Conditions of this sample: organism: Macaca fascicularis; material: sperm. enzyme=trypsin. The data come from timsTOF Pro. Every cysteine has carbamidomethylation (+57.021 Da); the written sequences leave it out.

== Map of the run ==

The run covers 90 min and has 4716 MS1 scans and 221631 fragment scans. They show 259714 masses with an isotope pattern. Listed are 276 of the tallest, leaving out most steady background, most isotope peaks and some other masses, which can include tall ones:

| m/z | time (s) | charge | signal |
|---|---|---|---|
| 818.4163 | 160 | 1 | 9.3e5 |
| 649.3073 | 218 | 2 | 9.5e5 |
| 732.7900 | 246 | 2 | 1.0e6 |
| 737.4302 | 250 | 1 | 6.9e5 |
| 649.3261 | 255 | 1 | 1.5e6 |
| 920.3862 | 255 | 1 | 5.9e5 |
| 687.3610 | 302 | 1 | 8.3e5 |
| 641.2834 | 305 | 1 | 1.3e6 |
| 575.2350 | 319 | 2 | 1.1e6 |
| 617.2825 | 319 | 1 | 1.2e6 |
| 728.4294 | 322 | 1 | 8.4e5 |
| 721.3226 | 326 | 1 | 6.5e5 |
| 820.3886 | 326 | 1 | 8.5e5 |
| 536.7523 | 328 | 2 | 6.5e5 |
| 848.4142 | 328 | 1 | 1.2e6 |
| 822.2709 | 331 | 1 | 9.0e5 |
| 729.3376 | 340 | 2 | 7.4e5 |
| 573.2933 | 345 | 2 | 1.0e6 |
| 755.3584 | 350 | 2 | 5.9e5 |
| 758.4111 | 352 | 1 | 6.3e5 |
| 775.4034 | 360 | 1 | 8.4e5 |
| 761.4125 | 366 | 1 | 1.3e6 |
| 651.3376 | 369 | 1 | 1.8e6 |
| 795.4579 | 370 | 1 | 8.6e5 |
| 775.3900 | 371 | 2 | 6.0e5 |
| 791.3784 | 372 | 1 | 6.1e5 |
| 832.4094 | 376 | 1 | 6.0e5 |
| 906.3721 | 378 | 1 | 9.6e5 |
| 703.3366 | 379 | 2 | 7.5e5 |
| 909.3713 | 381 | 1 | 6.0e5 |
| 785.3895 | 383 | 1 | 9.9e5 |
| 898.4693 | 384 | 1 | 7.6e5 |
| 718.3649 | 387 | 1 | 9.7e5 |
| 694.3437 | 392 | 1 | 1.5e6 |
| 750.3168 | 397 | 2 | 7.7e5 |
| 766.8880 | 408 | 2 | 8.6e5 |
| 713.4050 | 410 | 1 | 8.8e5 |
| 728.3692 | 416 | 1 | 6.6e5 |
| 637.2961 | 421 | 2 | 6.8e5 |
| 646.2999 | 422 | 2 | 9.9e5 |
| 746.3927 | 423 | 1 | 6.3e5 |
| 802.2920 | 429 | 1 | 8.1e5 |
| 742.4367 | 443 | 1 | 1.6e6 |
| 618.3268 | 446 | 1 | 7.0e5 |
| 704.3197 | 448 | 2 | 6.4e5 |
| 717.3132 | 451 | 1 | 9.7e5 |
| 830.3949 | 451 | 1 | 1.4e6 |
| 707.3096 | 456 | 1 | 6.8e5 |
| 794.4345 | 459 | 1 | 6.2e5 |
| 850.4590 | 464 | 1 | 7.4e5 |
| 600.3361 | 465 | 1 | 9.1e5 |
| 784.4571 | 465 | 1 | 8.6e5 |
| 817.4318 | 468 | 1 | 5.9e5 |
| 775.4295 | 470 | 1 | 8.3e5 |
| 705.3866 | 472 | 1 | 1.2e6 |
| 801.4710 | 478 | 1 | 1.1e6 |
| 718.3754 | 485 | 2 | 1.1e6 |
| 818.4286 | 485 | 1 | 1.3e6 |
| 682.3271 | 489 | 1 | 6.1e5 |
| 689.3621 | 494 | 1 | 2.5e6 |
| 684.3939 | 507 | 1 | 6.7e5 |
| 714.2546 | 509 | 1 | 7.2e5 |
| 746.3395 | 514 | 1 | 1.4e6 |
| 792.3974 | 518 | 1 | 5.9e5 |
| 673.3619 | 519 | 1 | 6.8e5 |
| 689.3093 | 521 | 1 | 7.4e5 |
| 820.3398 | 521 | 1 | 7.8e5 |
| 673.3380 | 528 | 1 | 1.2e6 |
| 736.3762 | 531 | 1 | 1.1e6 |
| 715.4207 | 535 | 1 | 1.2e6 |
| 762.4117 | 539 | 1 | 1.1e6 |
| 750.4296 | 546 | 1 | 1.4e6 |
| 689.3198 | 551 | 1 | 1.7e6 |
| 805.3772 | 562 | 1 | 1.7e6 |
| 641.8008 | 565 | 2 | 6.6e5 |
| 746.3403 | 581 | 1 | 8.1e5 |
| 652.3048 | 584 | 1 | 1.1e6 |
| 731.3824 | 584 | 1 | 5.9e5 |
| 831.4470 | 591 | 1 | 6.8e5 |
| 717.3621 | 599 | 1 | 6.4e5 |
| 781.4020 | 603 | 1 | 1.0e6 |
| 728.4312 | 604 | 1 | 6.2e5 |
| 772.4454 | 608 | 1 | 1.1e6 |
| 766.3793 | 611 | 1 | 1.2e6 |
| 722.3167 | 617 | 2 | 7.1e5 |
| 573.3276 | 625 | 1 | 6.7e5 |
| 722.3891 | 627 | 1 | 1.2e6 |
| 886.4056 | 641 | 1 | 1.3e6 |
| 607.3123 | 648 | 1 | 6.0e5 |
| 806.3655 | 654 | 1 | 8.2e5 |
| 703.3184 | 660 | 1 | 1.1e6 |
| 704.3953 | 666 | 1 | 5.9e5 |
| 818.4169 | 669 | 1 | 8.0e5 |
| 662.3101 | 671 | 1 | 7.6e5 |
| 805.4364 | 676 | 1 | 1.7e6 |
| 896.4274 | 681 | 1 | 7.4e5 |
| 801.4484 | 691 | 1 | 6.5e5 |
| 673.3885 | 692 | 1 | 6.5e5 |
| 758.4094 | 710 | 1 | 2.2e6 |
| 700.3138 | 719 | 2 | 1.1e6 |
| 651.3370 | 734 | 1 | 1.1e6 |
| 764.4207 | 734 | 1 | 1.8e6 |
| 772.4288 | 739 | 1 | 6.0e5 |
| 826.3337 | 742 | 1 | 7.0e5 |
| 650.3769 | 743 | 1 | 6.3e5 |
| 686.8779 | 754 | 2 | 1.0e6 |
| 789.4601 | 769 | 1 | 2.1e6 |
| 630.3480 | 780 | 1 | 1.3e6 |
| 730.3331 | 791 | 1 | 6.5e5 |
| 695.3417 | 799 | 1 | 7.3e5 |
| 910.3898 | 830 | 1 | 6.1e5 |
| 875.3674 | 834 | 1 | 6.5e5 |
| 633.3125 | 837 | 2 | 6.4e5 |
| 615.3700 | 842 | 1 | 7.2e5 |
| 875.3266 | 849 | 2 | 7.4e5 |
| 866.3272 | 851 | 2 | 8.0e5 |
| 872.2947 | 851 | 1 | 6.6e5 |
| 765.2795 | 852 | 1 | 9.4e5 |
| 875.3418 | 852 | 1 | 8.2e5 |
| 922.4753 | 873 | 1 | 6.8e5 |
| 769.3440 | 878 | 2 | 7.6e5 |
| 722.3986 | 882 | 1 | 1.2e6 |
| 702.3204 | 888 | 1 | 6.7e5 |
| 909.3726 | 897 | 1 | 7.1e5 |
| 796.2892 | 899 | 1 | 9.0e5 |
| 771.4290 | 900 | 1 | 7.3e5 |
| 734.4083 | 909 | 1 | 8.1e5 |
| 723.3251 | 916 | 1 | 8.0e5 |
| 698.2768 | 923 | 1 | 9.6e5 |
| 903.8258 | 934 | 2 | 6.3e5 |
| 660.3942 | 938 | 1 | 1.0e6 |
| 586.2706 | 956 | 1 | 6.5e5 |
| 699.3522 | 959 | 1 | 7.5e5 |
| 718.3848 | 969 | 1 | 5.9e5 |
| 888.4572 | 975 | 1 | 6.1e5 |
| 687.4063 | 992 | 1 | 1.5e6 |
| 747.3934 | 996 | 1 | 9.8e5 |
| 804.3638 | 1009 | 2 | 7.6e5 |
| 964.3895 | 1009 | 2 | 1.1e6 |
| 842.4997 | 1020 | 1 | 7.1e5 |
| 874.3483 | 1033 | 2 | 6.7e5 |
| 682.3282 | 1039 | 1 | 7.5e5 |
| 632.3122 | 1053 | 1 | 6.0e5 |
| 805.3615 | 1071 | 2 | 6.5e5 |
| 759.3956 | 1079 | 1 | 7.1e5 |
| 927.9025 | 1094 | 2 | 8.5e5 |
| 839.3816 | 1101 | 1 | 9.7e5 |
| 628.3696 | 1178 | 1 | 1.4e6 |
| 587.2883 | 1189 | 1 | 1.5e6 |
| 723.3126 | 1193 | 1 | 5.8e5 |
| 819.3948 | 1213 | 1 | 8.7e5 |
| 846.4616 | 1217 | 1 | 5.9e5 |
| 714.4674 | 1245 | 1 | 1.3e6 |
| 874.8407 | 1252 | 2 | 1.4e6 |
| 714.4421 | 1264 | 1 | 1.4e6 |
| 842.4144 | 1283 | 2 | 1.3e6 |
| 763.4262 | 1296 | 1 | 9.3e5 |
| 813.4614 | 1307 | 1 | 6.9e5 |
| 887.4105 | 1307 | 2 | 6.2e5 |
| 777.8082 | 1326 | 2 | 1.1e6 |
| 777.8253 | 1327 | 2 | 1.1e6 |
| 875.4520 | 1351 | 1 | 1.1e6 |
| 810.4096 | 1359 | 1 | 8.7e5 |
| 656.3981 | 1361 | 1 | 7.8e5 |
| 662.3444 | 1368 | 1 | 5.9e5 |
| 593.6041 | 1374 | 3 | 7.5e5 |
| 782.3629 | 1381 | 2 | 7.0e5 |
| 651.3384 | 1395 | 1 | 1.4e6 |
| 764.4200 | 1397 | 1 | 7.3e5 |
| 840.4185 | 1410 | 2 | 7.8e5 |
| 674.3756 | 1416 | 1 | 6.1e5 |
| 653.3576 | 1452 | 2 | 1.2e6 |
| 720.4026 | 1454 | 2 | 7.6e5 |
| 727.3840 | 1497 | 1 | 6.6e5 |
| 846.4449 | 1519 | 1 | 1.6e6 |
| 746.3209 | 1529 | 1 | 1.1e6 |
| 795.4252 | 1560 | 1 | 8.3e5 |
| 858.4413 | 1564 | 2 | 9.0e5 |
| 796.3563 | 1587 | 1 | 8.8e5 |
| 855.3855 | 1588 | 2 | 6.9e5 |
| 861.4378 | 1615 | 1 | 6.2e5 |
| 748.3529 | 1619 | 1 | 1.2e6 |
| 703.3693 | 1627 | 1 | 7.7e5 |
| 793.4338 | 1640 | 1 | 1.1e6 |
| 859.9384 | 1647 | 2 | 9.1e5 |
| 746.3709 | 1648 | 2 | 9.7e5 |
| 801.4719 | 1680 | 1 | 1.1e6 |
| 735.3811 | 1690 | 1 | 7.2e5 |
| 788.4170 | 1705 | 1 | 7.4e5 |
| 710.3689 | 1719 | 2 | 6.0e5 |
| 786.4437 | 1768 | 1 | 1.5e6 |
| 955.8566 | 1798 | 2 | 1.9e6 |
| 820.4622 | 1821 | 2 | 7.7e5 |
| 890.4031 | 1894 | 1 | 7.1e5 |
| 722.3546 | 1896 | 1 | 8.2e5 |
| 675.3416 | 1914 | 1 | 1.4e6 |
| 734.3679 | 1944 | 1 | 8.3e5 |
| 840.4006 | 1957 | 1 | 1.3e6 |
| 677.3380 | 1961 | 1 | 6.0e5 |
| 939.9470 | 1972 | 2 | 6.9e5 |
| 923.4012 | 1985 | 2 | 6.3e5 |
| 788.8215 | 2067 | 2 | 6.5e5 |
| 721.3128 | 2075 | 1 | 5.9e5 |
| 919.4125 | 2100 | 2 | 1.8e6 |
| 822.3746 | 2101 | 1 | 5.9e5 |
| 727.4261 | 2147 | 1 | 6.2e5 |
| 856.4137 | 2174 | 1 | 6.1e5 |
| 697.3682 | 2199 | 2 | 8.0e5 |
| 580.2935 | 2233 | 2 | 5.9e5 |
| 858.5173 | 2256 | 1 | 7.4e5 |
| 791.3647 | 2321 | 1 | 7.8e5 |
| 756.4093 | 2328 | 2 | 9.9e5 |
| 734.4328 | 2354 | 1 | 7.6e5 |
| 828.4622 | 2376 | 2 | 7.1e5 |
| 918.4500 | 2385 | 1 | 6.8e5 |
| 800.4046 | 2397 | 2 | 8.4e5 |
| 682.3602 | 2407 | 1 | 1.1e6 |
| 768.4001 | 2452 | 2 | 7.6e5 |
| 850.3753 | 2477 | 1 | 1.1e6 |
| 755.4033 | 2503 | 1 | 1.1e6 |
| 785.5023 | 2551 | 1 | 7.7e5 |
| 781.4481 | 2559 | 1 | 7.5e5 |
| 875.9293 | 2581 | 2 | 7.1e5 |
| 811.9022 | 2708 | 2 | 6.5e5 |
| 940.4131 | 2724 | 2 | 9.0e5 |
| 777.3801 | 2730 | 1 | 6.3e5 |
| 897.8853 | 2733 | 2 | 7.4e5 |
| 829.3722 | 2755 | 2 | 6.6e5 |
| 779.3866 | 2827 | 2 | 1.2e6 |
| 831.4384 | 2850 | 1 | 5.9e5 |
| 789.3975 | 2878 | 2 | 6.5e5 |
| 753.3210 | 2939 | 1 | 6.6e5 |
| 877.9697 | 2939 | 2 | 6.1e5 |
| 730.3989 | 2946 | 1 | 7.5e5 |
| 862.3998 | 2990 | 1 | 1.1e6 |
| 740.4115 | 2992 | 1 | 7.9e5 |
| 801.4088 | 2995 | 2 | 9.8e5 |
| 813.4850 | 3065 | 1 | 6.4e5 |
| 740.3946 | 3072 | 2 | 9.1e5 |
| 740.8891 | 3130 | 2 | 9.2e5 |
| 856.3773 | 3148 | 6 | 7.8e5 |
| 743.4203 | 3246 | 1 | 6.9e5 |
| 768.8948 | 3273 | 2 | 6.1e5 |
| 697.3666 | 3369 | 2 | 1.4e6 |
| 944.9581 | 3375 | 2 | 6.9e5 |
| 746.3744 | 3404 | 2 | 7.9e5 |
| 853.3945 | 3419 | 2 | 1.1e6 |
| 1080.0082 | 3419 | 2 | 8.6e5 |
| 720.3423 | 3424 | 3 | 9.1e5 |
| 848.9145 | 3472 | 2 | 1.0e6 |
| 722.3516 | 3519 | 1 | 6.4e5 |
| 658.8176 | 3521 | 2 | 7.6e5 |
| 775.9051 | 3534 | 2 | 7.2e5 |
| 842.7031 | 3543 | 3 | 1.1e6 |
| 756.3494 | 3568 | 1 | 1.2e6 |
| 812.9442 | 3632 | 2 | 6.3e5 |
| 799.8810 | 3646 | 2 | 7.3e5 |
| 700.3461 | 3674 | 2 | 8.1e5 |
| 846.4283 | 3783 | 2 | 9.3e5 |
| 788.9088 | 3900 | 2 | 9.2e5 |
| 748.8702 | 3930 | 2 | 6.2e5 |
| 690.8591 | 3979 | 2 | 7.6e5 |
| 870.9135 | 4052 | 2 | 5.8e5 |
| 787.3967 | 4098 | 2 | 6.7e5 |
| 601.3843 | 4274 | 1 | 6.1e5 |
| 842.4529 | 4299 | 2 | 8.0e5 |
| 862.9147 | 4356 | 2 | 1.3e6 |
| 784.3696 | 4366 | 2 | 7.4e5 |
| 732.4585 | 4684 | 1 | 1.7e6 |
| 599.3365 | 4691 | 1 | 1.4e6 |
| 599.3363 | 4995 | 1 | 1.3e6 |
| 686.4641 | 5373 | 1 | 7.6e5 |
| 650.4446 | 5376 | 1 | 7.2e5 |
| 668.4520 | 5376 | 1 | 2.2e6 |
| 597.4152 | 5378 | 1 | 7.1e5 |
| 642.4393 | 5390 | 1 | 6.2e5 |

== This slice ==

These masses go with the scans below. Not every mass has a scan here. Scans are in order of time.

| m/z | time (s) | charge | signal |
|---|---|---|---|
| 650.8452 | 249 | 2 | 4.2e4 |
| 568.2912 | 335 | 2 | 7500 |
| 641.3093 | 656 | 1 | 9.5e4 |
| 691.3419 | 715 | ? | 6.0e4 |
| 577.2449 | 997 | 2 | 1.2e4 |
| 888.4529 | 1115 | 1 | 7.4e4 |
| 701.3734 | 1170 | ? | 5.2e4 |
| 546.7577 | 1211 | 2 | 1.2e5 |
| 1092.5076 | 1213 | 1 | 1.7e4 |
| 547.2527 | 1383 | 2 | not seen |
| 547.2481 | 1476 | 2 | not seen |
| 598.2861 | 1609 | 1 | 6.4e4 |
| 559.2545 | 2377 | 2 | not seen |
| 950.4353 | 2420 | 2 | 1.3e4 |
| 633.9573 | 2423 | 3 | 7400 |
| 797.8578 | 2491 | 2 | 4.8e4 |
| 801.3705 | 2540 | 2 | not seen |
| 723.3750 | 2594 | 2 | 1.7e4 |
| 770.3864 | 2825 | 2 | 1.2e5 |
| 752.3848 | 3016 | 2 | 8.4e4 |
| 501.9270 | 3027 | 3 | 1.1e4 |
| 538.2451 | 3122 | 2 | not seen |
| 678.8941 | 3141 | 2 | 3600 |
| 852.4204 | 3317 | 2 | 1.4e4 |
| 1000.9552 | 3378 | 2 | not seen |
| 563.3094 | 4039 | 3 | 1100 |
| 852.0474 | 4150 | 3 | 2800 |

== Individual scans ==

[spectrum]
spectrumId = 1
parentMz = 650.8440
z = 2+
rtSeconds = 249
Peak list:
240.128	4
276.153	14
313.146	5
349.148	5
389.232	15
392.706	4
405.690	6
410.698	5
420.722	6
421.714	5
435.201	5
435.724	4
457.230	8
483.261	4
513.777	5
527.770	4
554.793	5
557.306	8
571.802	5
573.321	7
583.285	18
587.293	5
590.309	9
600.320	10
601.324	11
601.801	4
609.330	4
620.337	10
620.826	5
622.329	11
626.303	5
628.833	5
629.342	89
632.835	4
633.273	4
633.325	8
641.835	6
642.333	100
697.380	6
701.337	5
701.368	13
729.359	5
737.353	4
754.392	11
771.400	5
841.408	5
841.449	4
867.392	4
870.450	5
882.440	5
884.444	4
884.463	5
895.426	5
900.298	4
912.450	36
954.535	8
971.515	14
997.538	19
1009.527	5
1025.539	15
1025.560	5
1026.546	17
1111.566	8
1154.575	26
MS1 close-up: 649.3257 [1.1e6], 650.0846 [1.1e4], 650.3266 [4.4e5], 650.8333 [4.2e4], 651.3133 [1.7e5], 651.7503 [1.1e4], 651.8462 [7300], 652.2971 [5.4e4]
Hits: {"GTK(+43.01)NRPGSALEK": 0.90}
Ion assignments: 276.153 y2; 313.146 b3-NH3; 389.232 y3; 420.722 y8-NH3(2+); 571.802 y10(2+); 583.285 b5-NH3; 587.293 y6-NH3; 600.320 b5; 622.329 y11(2+); 641.835 p-H2O(2+); 642.333 p-NH3(2+); 697.380 b6; 701.368 y7; 737.353 b7-NH3; 754.392 b7; 841.408 b8; 884.463 a9; 895.426 b9-NH3; 912.450 b9; 971.515 y9; 997.538 a10; 1025.539 b10; 1026.546 b10 13C; 1154.575 b11

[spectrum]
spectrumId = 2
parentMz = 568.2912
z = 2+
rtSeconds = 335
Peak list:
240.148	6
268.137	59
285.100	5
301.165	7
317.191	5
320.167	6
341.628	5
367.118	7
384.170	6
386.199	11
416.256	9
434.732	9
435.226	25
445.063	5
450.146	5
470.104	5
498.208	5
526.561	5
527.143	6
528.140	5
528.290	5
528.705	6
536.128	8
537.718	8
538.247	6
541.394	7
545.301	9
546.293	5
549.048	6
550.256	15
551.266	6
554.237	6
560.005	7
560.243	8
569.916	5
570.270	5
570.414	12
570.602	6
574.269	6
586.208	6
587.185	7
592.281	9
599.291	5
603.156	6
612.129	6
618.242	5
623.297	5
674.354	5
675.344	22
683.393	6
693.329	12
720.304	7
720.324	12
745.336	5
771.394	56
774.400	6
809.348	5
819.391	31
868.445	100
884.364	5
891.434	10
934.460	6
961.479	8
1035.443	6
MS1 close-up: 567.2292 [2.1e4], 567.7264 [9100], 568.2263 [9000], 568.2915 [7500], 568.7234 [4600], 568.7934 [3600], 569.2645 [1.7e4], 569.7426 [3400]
Hits: {"(-18.01)-ERPPEEVAAR": 0.65, "another sequence or form": 0.35}
Ion assignments: 240.148 a2; 268.137 b2; 317.191 y3; 386.199 y7(2+); 416.256 y4; 434.732 y8(2+); 545.301 y5; 574.269 b5-NH3; 623.297 int. PPEEVA; 674.354 y6; 720.324 b6; 771.394 y7; 819.391 b7; 868.445 y8; 961.479 b9

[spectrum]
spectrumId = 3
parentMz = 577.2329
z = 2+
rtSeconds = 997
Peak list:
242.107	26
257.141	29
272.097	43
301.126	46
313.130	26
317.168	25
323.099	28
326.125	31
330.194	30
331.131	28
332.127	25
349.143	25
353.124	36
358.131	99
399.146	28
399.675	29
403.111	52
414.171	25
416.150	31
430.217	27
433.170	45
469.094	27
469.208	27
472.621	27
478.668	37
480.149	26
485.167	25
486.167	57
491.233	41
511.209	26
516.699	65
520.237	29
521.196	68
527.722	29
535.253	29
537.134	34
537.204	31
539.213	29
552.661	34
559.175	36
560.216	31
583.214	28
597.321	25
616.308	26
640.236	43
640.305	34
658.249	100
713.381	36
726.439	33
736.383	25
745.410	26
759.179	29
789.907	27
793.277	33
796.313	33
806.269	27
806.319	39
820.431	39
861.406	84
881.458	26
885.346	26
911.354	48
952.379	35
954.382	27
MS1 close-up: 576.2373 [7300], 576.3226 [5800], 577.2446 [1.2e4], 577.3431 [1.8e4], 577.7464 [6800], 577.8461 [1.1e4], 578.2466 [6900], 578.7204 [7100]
Hits: {"NSFFHYDSH": 0.99}
Ion assignments: 349.143 b3; 358.131 y3; 511.209 y8-H2O(2+); 521.196 y4; 640.236 y5-H2O; 658.249 y5; 911.354 b7; 952.379 y7

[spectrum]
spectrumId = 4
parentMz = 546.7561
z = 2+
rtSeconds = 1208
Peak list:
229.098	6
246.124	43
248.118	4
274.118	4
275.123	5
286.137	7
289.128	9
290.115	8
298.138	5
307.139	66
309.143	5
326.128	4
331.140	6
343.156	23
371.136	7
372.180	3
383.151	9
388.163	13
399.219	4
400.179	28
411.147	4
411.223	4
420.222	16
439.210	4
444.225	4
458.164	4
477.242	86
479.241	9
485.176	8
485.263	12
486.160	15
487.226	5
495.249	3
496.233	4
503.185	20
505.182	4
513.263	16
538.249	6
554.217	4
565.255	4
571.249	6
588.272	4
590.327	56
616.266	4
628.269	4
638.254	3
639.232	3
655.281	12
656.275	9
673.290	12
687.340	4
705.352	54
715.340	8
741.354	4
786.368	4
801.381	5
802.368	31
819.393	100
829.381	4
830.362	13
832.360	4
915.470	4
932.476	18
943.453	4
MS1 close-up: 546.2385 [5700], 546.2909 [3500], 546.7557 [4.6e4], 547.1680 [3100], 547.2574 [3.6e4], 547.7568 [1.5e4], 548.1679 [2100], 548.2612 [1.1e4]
Hits: {"CLNDIGICK": 0.99}
Ion assignments: 246.124 a2; 274.118 b2; 286.137 int. DIG; 289.128 y2-H2O; 290.115 y2-NH3; 307.139 y2; 331.140 int. GIC; 343.156 int. LND; 371.136 b3-NH3; 388.163 b3; 399.219 int. DIGI; 400.179 int. NDIG; 420.222 y3; 477.242 y4; 485.176 b4-H2O; 486.160 b4-NH3; 503.185 b4; 538.249 p-NH3(2+); 588.272 a5; 590.327 y5; 616.266 b5; 655.281 b6-H2O; 673.290 b6; 687.340 y6-H2O; 705.352 y6; 786.368 b7; 801.381 y7-H2O; 802.368 y7-NH3; 819.393 y7; 932.476 y8

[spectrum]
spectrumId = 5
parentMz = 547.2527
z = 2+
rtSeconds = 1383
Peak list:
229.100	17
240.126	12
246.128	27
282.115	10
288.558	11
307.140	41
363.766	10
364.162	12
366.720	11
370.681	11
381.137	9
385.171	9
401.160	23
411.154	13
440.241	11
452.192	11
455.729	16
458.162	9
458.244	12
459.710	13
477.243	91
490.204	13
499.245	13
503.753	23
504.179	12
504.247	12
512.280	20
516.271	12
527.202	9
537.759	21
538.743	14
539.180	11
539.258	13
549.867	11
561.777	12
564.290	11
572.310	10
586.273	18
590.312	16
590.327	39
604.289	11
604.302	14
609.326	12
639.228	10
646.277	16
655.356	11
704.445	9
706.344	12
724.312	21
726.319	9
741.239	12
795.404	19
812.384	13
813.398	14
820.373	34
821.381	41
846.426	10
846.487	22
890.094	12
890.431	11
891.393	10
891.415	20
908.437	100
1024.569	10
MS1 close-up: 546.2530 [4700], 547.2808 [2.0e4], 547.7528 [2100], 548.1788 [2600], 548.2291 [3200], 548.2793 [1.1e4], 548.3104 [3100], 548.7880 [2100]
Compared with scan 4, this peptide measures about 0.99 Da heavier. Shared peaks include scan 4's y2, y4 and y5. Moved by the same mass: that scan's y7 to 820.373.
Hits: {"CLN(+0.98)DIGICK": 0.85, "another sequence or form": 0.15}
Ion assignments: 246.128 a2; 307.140 y2; 401.160 int. N(+0.98)DIG; 477.243 y4; 590.327 y5; 820.373 y7

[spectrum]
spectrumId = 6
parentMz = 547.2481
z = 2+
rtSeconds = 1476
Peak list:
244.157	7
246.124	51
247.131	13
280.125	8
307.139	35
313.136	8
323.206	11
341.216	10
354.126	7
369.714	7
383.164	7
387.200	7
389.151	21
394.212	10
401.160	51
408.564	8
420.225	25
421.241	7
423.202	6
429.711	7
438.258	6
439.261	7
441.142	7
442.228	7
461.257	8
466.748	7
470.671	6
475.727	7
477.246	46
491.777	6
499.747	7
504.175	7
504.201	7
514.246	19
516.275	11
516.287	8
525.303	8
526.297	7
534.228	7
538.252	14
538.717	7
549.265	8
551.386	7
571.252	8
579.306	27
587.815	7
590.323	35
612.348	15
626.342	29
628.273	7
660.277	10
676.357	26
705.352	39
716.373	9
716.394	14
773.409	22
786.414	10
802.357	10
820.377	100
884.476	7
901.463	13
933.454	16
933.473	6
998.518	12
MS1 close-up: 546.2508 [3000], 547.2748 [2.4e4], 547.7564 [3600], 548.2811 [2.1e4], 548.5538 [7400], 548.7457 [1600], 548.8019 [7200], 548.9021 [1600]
Same precursor as scan 5, but 2 min later. Recurring here: scan 5's y2, y4, y5 and y7.
Hits: {"CLN(+0.98)DIGICK": 0.99}
Ion assignments: 246.124 a2; 307.139 y2; 389.151 b3; 420.225 y3; 477.246 y4; 504.175 b4; 538.252 p-H2O(2+); 590.323 y5; 705.352 y6; 802.357 y7-H2O; 820.377 y7; 933.473 y8

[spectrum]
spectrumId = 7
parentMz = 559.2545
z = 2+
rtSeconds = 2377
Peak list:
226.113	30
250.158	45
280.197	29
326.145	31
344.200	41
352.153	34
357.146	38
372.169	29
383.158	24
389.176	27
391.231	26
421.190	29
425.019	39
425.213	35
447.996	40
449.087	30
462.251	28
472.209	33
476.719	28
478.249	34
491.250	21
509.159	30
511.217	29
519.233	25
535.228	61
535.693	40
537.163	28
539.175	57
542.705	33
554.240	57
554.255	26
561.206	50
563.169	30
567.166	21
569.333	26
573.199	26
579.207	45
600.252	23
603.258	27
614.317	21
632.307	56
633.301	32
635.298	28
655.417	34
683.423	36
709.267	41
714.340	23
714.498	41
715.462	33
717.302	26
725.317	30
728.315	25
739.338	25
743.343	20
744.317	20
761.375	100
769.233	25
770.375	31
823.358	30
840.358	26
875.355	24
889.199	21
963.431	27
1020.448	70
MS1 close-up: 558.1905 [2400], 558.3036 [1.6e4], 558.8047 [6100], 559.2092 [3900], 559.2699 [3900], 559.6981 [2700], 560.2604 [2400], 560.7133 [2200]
Hits: {"PGSDPASDLMK": 0.99}
Ion assignments: 391.231 y3; 709.267 b8-H2O; 761.375 y7; 840.358 b9; 963.431 y9; 1020.448 y10

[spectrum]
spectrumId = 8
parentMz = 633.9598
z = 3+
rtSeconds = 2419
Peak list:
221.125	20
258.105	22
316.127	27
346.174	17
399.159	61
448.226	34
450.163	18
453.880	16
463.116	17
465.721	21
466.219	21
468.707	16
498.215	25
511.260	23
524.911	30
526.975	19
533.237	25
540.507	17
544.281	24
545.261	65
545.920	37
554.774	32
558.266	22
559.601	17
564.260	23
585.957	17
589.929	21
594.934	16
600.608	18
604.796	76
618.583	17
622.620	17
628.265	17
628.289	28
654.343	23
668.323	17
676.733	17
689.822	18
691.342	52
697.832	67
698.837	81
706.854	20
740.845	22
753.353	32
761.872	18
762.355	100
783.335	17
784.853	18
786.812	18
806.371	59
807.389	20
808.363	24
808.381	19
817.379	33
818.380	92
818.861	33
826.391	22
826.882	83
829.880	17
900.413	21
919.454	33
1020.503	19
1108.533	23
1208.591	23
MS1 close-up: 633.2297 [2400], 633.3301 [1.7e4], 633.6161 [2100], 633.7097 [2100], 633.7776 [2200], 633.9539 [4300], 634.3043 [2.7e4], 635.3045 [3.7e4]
Hits: {"TFQEWTSTLDKDCIR": 0.99}
Ion assignments: 221.125 a2; 346.174 y5(2+); 448.226 y3; 545.261 y9-H2O(2+); 604.796 y10(2+); 628.289 p-NH3(3+); 691.342 y5; 697.832 y11(2+); 753.353 y12-H2O(2+); 762.355 y12(2+); 806.371 y6; 817.379 y13-H2O(2+); 826.391 y13(2+); 919.454 y7; 1020.503 y8; 1208.591 y10

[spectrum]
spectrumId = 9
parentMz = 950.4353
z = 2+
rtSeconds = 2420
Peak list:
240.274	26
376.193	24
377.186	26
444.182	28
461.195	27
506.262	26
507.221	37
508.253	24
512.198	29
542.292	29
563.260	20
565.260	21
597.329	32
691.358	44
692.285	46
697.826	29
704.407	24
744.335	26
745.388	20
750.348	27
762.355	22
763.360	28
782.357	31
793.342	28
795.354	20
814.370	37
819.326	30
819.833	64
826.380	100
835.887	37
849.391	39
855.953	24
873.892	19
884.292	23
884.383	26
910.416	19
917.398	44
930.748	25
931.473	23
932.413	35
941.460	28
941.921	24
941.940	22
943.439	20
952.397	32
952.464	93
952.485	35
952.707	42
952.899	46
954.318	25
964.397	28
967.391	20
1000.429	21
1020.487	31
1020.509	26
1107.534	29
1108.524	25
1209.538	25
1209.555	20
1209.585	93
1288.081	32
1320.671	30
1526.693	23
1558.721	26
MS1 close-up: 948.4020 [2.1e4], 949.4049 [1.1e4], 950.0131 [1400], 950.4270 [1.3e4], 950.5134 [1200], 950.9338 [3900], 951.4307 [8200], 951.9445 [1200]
The same neutral mass as scan 8, in a different charge state and at about the same time. The peaks in common include that scan's y5, y8, y11(2+), y12(2+) and y13(2+).
Hits: {"TFQEWTSTLDKDCIR": 0.90}
Ion assignments: 377.186 b3; 563.260 y4; 691.358 y5; 697.826 y11(2+); 762.355 y12(2+); 793.342 b6; 826.380 y13(2+); 941.460 p-H2O(2+); 941.940 p-NH3(2+); 964.397 b8-NH3; 1020.509 y8; 1107.534 y9; 1209.538 b10

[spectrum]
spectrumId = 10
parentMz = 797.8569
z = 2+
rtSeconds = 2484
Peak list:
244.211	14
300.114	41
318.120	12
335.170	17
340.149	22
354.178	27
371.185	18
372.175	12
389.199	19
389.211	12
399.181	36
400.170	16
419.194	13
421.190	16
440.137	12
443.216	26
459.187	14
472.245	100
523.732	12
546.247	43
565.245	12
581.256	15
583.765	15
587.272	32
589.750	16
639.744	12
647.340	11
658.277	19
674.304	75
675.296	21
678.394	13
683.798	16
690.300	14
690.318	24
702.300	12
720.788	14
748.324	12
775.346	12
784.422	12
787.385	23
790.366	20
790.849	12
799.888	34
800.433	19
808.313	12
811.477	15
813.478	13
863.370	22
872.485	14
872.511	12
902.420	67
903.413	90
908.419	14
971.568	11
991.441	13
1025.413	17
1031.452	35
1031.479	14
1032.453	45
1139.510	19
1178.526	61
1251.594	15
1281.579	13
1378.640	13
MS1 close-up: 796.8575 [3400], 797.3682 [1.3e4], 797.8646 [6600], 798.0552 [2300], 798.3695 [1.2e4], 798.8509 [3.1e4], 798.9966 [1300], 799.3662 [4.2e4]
Hits: {"ESTVFEDLSDPAER": 0.99}
Ion assignments: 300.114 b3-H2O; 318.120 b3; 399.181 b4-H2O; 472.245 y4; 546.247 b5-H2O; 581.256 y10-NH3(2+); 587.272 y5; 674.304 y6; 675.296 b6-H2O; 787.385 y7; 808.313 b7; 902.420 y8; 903.413 b8-H2O; 1031.452 y9; 1178.526 y10; 1378.640 y12

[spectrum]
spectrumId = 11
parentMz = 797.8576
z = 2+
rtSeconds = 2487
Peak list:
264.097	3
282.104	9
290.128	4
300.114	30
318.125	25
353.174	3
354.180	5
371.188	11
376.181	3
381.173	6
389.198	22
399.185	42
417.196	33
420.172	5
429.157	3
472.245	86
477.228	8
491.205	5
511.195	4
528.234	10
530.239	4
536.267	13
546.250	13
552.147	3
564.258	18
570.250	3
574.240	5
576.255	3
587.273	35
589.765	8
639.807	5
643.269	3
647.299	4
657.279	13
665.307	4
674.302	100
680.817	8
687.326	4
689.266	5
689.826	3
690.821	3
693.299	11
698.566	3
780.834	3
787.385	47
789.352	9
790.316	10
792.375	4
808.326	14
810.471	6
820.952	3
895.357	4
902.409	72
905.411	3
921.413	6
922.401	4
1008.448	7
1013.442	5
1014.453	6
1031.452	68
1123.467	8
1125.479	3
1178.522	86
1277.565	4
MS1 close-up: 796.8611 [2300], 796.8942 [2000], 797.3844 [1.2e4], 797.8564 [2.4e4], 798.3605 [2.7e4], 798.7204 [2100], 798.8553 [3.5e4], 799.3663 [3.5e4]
Same precursor as scan 10 and at about the same time. The peaks in common include scan 10's b7, y4, y5, y6, y7, y8, y9 and y10.
Hits: {"ESTVFEDLSDPAER": 0.99}
Ion assignments: 290.128 a3; 300.114 b3-H2O; 318.125 b3; 376.181 int. VFE; 389.198 a4; 399.185 b4-H2O; 417.196 b4; 472.245 y4; 477.228 int. TVFE; 491.205 int. VFED; 536.267 a5; 546.250 b5-H2O; 564.258 b5; 570.250 y5-NH3; 587.273 y5; 589.765 y10(2+); 657.279 y6-NH3; 665.307 a6; 674.302 y6; 680.817 y12-H2O(2+); 689.826 y12(2+); 693.299 b6; 787.385 y7; 789.352 p-NH3(2+); 790.316 b7-H2O; 808.326 b7; 902.409 y8; 921.413 b8; 1008.448 b9; 1013.442 y9-H2O; 1031.452 y9; 1123.467 b10; 1178.522 y10

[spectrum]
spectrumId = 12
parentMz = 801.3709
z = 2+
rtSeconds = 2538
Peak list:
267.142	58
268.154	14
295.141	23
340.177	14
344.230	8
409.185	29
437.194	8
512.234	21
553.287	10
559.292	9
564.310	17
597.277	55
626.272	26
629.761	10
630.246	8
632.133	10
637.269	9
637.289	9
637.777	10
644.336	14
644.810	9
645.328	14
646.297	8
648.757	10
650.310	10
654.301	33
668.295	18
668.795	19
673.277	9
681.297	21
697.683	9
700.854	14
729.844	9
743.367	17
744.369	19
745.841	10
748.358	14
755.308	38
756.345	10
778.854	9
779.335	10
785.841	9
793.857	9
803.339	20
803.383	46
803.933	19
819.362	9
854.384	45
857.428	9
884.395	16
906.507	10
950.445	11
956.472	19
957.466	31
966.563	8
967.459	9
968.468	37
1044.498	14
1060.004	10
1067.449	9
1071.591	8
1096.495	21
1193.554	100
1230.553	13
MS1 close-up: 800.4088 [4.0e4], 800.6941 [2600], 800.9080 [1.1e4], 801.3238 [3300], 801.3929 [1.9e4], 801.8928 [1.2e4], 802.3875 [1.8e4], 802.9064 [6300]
Hits: {"FFNPELVENSDYK": 0.99}
Ion assignments: 267.142 a2; 295.141 b2; 409.185 b3; 512.234 y4; 597.277 y10(2+); 626.272 y5; 654.301 y11(2+); 748.358 b6; 755.308 y6; 854.384 y7; 950.445 y8-NH3; 967.459 y8; 1096.495 y9; 1193.554 y10

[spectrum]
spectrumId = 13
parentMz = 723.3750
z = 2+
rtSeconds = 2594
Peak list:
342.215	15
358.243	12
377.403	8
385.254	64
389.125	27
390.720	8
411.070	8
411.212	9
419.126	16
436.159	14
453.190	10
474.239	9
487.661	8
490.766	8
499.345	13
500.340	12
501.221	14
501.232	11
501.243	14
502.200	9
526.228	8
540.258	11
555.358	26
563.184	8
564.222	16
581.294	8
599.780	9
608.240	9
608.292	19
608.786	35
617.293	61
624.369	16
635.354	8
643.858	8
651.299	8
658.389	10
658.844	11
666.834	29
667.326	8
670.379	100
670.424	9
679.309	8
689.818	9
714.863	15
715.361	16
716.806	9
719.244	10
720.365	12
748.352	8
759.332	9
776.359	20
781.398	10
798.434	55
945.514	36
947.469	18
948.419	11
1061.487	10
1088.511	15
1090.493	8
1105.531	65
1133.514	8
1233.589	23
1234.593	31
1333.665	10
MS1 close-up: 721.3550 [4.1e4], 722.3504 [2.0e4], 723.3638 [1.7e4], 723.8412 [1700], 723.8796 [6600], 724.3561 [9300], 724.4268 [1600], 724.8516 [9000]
Hits: {"LVQCFQN(+0.98)GLPLR": 0.99}
Ion assignments: 385.254 y3; 436.159 int. QCF; 501.243 b4; 555.358 y5; 564.222 int. QCFQ; 608.786 y10-NH3(2+); 617.293 y10(2+); 666.834 y11(2+); 670.379 y6; 714.863 p-NH3(2+); 715.361 p-NH3(2+) 13C; 759.332 b6-NH3; 776.359 b6; 781.398 y7-NH3; 798.434 y7; 945.514 y8; 948.419 b8; 1061.487 b9; 1088.511 y9-NH3; 1105.531 y9; 1233.589 y10; 1234.593 y10 13C

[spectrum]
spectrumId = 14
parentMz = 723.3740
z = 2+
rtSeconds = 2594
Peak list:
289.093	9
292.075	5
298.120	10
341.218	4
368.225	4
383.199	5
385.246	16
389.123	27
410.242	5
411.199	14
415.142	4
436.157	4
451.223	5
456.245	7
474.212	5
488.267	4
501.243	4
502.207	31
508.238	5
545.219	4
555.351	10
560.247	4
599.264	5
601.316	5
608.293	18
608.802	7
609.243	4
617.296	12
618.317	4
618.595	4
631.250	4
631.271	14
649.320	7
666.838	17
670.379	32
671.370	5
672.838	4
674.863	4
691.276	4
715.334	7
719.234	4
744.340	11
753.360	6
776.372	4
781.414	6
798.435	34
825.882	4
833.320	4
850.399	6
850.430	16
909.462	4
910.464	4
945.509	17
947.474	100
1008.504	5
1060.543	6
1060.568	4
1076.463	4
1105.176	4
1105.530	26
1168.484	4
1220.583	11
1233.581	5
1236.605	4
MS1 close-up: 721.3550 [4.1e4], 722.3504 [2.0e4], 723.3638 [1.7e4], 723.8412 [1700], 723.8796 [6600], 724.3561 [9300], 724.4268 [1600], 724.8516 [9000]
The same precursor as scan 13 and at about the same time. Recurring here: scan 13's y5, y6, y7, y8, y9, y10, y10(2+) and y11(2+).
Hits: {"LVQCFQN(+0.98)GLPLR": 0.99}
Ion assignments: 341.218 b3; 368.225 y3-NH3; 385.246 y3; 436.157 int. QCF; 501.243 b4; 555.351 y5; 608.802 y10-NH3(2+); 617.296 y10(2+); 631.271 b5-NH3; 666.838 y11(2+); 670.379 y6; 776.372 b6; 781.414 y7-NH3; 798.435 y7; 945.509 y8; 1105.530 y9; 1233.581 y10

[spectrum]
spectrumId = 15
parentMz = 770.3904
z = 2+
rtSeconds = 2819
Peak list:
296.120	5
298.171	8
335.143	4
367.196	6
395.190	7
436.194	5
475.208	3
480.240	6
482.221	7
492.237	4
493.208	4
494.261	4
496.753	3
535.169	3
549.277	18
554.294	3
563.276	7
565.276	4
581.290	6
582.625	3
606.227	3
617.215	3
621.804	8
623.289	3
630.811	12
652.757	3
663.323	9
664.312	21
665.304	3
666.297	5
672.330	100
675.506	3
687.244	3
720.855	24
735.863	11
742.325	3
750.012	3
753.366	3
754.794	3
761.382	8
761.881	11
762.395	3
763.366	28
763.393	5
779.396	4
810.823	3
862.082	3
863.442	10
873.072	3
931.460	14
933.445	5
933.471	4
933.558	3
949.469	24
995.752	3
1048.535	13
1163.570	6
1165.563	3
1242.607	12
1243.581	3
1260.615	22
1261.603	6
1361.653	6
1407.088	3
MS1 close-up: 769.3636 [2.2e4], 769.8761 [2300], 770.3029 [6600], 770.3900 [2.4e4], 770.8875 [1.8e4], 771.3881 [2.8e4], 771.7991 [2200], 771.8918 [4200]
Hits: {"VPTPN(-17.03)VSVVDLTCR": 0.75, "another sequence or form": 0.25}
Ion assignments: 296.120 int. TPN(-17.03); 298.171 b3; 335.143 y2; 395.190 int. TPN(-17.03)V; 436.194 y3; 475.208 b5-NH3; 480.240 int. PN(-17.03)VSV; 492.237 b5; 549.277 y4; 621.804 y11(2+); 663.323 y12-H2O(2+); 672.330 y12(2+); 720.855 y13(2+); 761.382 p-H2O(2+); 761.881 p-NH3(2+); 763.366 y6; 931.460 y8-H2O; 949.469 y8; 1048.535 y9; 1242.607 y11

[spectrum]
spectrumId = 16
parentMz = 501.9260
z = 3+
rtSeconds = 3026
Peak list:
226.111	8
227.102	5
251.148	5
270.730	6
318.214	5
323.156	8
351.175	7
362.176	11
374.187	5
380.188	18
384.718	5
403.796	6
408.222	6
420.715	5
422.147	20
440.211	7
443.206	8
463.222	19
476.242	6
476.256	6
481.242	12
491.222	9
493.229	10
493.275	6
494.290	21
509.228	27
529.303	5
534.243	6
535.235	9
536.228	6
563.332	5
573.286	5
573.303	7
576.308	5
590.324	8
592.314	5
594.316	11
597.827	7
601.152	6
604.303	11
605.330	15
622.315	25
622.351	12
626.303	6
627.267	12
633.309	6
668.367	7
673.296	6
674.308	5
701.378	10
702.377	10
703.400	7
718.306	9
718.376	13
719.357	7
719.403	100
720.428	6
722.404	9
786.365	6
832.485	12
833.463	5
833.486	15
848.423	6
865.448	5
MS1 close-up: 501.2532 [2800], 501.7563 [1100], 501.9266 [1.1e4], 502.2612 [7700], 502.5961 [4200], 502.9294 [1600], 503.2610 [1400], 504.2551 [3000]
Hits: {"YEEIHLPQFSLK": 0.90}
Ion assignments: 380.188 int. EIH; 476.256 int. HLPQ; 493.275 int. EIHL; 494.290 y4; 509.228 int. EEIH; 535.235 b4; 597.827 y10-NH3(2+); 605.330 y5-NH3; 622.351 y5; 702.377 y6-NH3; 719.403 y6; 832.485 y7

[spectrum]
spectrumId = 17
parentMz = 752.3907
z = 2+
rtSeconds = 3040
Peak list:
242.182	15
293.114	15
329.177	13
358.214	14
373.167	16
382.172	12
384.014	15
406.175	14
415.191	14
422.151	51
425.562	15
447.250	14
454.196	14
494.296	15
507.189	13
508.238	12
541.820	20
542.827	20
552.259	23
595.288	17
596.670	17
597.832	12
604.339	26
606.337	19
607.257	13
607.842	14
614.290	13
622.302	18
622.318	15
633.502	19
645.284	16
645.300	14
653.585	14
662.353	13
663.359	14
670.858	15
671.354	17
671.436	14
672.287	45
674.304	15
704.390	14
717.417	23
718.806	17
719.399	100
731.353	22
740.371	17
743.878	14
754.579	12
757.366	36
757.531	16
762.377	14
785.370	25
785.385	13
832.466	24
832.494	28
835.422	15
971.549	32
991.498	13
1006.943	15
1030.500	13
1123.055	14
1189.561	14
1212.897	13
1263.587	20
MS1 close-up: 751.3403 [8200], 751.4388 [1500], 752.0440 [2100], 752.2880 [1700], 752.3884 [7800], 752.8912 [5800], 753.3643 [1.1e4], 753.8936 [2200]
Same neutral mass as scan 16, at another charge and at about the same time. The peaks in common include scan 16's y4, y6 and y7.
Hits: {"YEEIHLPQFSLK": 0.99}
Ion assignments: 293.114 b2; 422.151 b3; 494.296 y4; 541.820 y9(2+); 597.832 y10-NH3(2+); 604.339 y5-H2O; 606.337 y10(2+); 614.290 b10-NH3(2+); 662.353 y11-NH3(2+); 670.858 y11(2+); 671.354 y11(2+) 13C; 672.287 b5; 719.399 y6; 743.878 p-NH3(2+); 785.385 b6; 832.494 y7

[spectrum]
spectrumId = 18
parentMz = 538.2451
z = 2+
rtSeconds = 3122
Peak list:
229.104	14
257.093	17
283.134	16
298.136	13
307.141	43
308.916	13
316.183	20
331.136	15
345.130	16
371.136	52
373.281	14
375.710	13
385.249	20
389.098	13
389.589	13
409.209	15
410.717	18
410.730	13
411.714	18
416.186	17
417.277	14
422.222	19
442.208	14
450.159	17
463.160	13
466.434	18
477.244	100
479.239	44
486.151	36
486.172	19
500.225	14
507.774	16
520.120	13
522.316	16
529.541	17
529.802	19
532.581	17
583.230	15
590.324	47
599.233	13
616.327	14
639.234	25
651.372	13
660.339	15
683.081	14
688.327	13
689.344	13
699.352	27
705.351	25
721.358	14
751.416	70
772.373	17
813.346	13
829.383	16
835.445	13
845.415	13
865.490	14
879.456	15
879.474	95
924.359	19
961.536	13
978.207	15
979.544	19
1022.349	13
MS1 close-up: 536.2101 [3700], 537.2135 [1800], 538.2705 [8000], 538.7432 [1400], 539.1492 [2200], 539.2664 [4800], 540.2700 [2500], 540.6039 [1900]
Hits: {"CLN(-17.03)DIGICK": 0.40, "another sequence or form": 0.60}
Ion assignments: 307.141 y2; 371.136 b3; 477.244 y4; 486.172 b4; 590.324 y5; 599.233 b5; 639.234 b6-NH3; 688.327 y6-NH3; 705.351 y6

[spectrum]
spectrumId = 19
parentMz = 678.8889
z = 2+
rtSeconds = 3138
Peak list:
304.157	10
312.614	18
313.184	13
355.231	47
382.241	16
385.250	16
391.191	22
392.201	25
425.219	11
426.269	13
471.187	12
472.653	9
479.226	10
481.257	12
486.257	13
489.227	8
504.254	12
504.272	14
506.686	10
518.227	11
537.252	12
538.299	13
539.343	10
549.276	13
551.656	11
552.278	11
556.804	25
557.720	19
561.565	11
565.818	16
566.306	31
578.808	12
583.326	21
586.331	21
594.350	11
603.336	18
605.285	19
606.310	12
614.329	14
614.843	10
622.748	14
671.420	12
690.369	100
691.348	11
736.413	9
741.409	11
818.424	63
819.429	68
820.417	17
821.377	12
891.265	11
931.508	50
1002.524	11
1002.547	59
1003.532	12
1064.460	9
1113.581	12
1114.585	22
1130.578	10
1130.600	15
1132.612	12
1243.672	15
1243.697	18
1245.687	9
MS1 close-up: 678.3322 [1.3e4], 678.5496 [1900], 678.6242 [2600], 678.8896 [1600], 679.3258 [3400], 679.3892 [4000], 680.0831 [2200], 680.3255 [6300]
Hits: {"ILQAIQSVLSER": 0.99}
Ion assignments: 304.157 y2; 313.184 int. LQA; 355.231 b3; 391.191 y3; 426.269 b4; 486.257 y4-H2O; 504.272 y4; 539.343 b5; 556.804 y10-H2O(2+); 565.818 y10(2+); 603.336 y5; 690.369 y6; 736.413 b7-H2O; 818.424 y7; 931.508 y8; 1002.547 y9; 1113.581 y10-NH3; 1130.600 y10; 1243.697 y11

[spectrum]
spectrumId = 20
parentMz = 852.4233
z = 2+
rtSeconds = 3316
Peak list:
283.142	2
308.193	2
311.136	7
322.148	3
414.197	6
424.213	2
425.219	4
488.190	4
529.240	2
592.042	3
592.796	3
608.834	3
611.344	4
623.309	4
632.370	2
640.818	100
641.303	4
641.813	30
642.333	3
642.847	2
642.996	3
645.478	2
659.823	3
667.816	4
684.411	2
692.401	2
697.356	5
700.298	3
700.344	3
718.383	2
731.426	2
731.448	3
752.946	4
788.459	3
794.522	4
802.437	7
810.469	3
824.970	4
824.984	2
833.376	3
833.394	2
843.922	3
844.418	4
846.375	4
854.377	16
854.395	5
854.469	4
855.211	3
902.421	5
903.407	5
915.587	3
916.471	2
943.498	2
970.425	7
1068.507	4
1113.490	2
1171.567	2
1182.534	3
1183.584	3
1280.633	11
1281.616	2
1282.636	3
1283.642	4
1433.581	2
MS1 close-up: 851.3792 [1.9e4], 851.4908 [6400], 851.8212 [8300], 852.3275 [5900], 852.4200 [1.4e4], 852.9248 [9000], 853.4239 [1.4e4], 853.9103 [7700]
Hits: {"FYIPPLATHTICDR": 0.60, "another sequence or form": 0.40}
Ion assignments: 283.142 a2; 308.193 int. IPP; 311.136 b2; 424.213 b3; 640.818 y11(2+); 697.356 y12(2+); 731.426 b6; 802.437 b7; 843.922 p-NH3(2+); 844.418 p-NH3(2+) 13C; 902.421 y7; 1068.507 y9-H2O; 1183.584 y10; 1280.633 y11

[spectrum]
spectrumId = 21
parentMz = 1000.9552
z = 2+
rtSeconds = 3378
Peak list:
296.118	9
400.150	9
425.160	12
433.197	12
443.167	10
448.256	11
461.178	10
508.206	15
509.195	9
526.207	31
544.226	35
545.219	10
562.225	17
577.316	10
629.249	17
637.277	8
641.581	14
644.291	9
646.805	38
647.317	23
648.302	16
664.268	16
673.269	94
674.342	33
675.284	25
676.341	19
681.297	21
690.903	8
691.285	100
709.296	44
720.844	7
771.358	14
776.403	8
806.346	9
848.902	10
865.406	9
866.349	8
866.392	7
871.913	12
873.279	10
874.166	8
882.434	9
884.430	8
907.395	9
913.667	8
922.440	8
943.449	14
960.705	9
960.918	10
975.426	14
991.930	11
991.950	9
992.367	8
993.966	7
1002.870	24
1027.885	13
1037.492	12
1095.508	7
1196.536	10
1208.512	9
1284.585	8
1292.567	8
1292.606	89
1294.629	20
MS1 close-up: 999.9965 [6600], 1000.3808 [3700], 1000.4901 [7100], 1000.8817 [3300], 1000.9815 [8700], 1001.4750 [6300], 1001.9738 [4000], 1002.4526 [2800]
Hits: {"EETTTFPTGDFTPEIGMK": 0.90}
Ion assignments: 443.167 b4-H2O; 448.256 y4; 461.178 b4; 544.226 b5-H2O; 562.225 b5; 646.805 y12(2+); 674.342 y6; 681.297 a6; 691.285 b6-H2O; 709.296 b6; 806.346 b7; 871.913 y16(2+); 907.395 b8; 991.950 p-H2O(2+); 1037.492 y9; 1208.512 b11-H2O; 1292.606 y12

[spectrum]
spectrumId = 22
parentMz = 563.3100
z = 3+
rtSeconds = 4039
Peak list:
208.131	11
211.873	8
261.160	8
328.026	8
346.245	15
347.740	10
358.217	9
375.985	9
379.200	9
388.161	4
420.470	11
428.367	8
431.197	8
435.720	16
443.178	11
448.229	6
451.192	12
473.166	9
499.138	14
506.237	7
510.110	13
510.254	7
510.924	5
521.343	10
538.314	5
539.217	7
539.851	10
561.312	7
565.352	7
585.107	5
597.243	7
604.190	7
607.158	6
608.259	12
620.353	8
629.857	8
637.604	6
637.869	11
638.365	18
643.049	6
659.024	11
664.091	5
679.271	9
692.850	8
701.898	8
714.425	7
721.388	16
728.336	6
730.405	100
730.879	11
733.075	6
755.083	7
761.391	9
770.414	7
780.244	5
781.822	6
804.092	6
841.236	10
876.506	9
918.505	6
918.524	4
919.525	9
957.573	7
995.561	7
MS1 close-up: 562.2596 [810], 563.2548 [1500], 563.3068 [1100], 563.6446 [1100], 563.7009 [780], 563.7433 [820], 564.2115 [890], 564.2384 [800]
Hits: {"DIGQSLRPLFLCLR": 0.90}
Ion assignments: 431.197 y3-NH3; 448.229 y3; 561.312 y4; 637.869 y10(2+); 701.898 y11(2+); 730.405 y12(2+); 770.414 b7; 918.524 y7

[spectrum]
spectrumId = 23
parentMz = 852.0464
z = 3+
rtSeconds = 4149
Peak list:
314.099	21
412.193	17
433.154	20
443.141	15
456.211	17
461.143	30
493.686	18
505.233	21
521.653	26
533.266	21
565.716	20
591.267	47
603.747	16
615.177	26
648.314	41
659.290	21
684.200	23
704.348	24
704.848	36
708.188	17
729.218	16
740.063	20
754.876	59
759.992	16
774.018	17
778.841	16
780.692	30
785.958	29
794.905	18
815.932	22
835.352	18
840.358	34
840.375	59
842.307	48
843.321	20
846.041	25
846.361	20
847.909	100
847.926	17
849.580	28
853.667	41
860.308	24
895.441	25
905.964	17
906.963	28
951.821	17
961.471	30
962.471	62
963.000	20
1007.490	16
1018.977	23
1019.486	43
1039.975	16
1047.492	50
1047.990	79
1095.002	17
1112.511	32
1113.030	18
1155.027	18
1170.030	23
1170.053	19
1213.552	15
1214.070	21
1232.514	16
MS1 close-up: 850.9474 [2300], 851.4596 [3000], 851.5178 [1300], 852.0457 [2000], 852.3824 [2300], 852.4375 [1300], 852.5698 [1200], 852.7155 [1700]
Hits: {"ESDEGDNLWTLLSSPSTHHIGVC": 0.90}
Ion assignments: 314.099 b3-H2O; 412.193 y7(2+); 433.154 a4; 443.141 b4-H2O; 461.143 b4; 591.267 y11(2+); 615.177 b6-H2O; 704.348 y13(2+); 704.848 y13(2+) 13C; 729.218 b7-H2O; 754.876 y14(2+); 842.307 b8-H2O; 846.041 p-H2O(3+); 846.361 p-NH3(3+); 847.926 y15(2+); 860.308 b8; 895.441 y16-H2O(2+); 961.471 y17(2+); 1018.977 y18(2+); 1019.486 y18(2+) 13C; 1047.492 y19(2+); 1047.990 y19(2+) 13C

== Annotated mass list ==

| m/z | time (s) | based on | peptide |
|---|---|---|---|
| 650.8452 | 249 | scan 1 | GTK(+43.01)NRPGSALEK |
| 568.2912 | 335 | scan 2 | (-18.01)-ERPPEEVAAR (uncertain) |
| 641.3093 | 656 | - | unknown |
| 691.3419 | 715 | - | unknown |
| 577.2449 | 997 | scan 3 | NSFFHYDSH |
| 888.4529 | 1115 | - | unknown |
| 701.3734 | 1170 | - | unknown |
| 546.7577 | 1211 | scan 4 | CLNDIGICK |
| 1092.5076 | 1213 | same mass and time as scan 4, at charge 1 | CLNDIGICK |
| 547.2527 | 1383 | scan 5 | CLN(+0.98)DIGICK |
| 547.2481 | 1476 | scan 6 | CLN(+0.98)DIGICK |
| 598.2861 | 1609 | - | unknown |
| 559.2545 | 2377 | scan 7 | PGSDPASDLMK |
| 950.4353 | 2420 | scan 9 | TFQEWTSTLDKDCIR |
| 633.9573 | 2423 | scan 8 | TFQEWTSTLDKDCIR |
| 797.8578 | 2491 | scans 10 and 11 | ESTVFEDLSDPAER |
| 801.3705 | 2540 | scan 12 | FFNPELVENSDYK |
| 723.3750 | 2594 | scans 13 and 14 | LVQCFQN(+0.98)GLPLR |
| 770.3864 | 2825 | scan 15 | VPTPN(-17.03)VSVVDLTCR (uncertain) |
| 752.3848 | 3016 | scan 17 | YEEIHLPQFSLK |
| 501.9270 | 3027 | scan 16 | YEEIHLPQFSLK |
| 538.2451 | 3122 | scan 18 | CLN(-17.03)DIGICK (only a guess) |
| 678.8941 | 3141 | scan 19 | ILQAIQSVLSER |
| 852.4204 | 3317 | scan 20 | FYIPPLATHTICDR (uncertain) |
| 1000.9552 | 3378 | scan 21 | EETTTFPTGDFTPEIGMK |
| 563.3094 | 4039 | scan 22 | DIGQSLRPLFLCLR |
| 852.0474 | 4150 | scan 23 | ESDEGDNLWTLLSSPSTHHIGVC |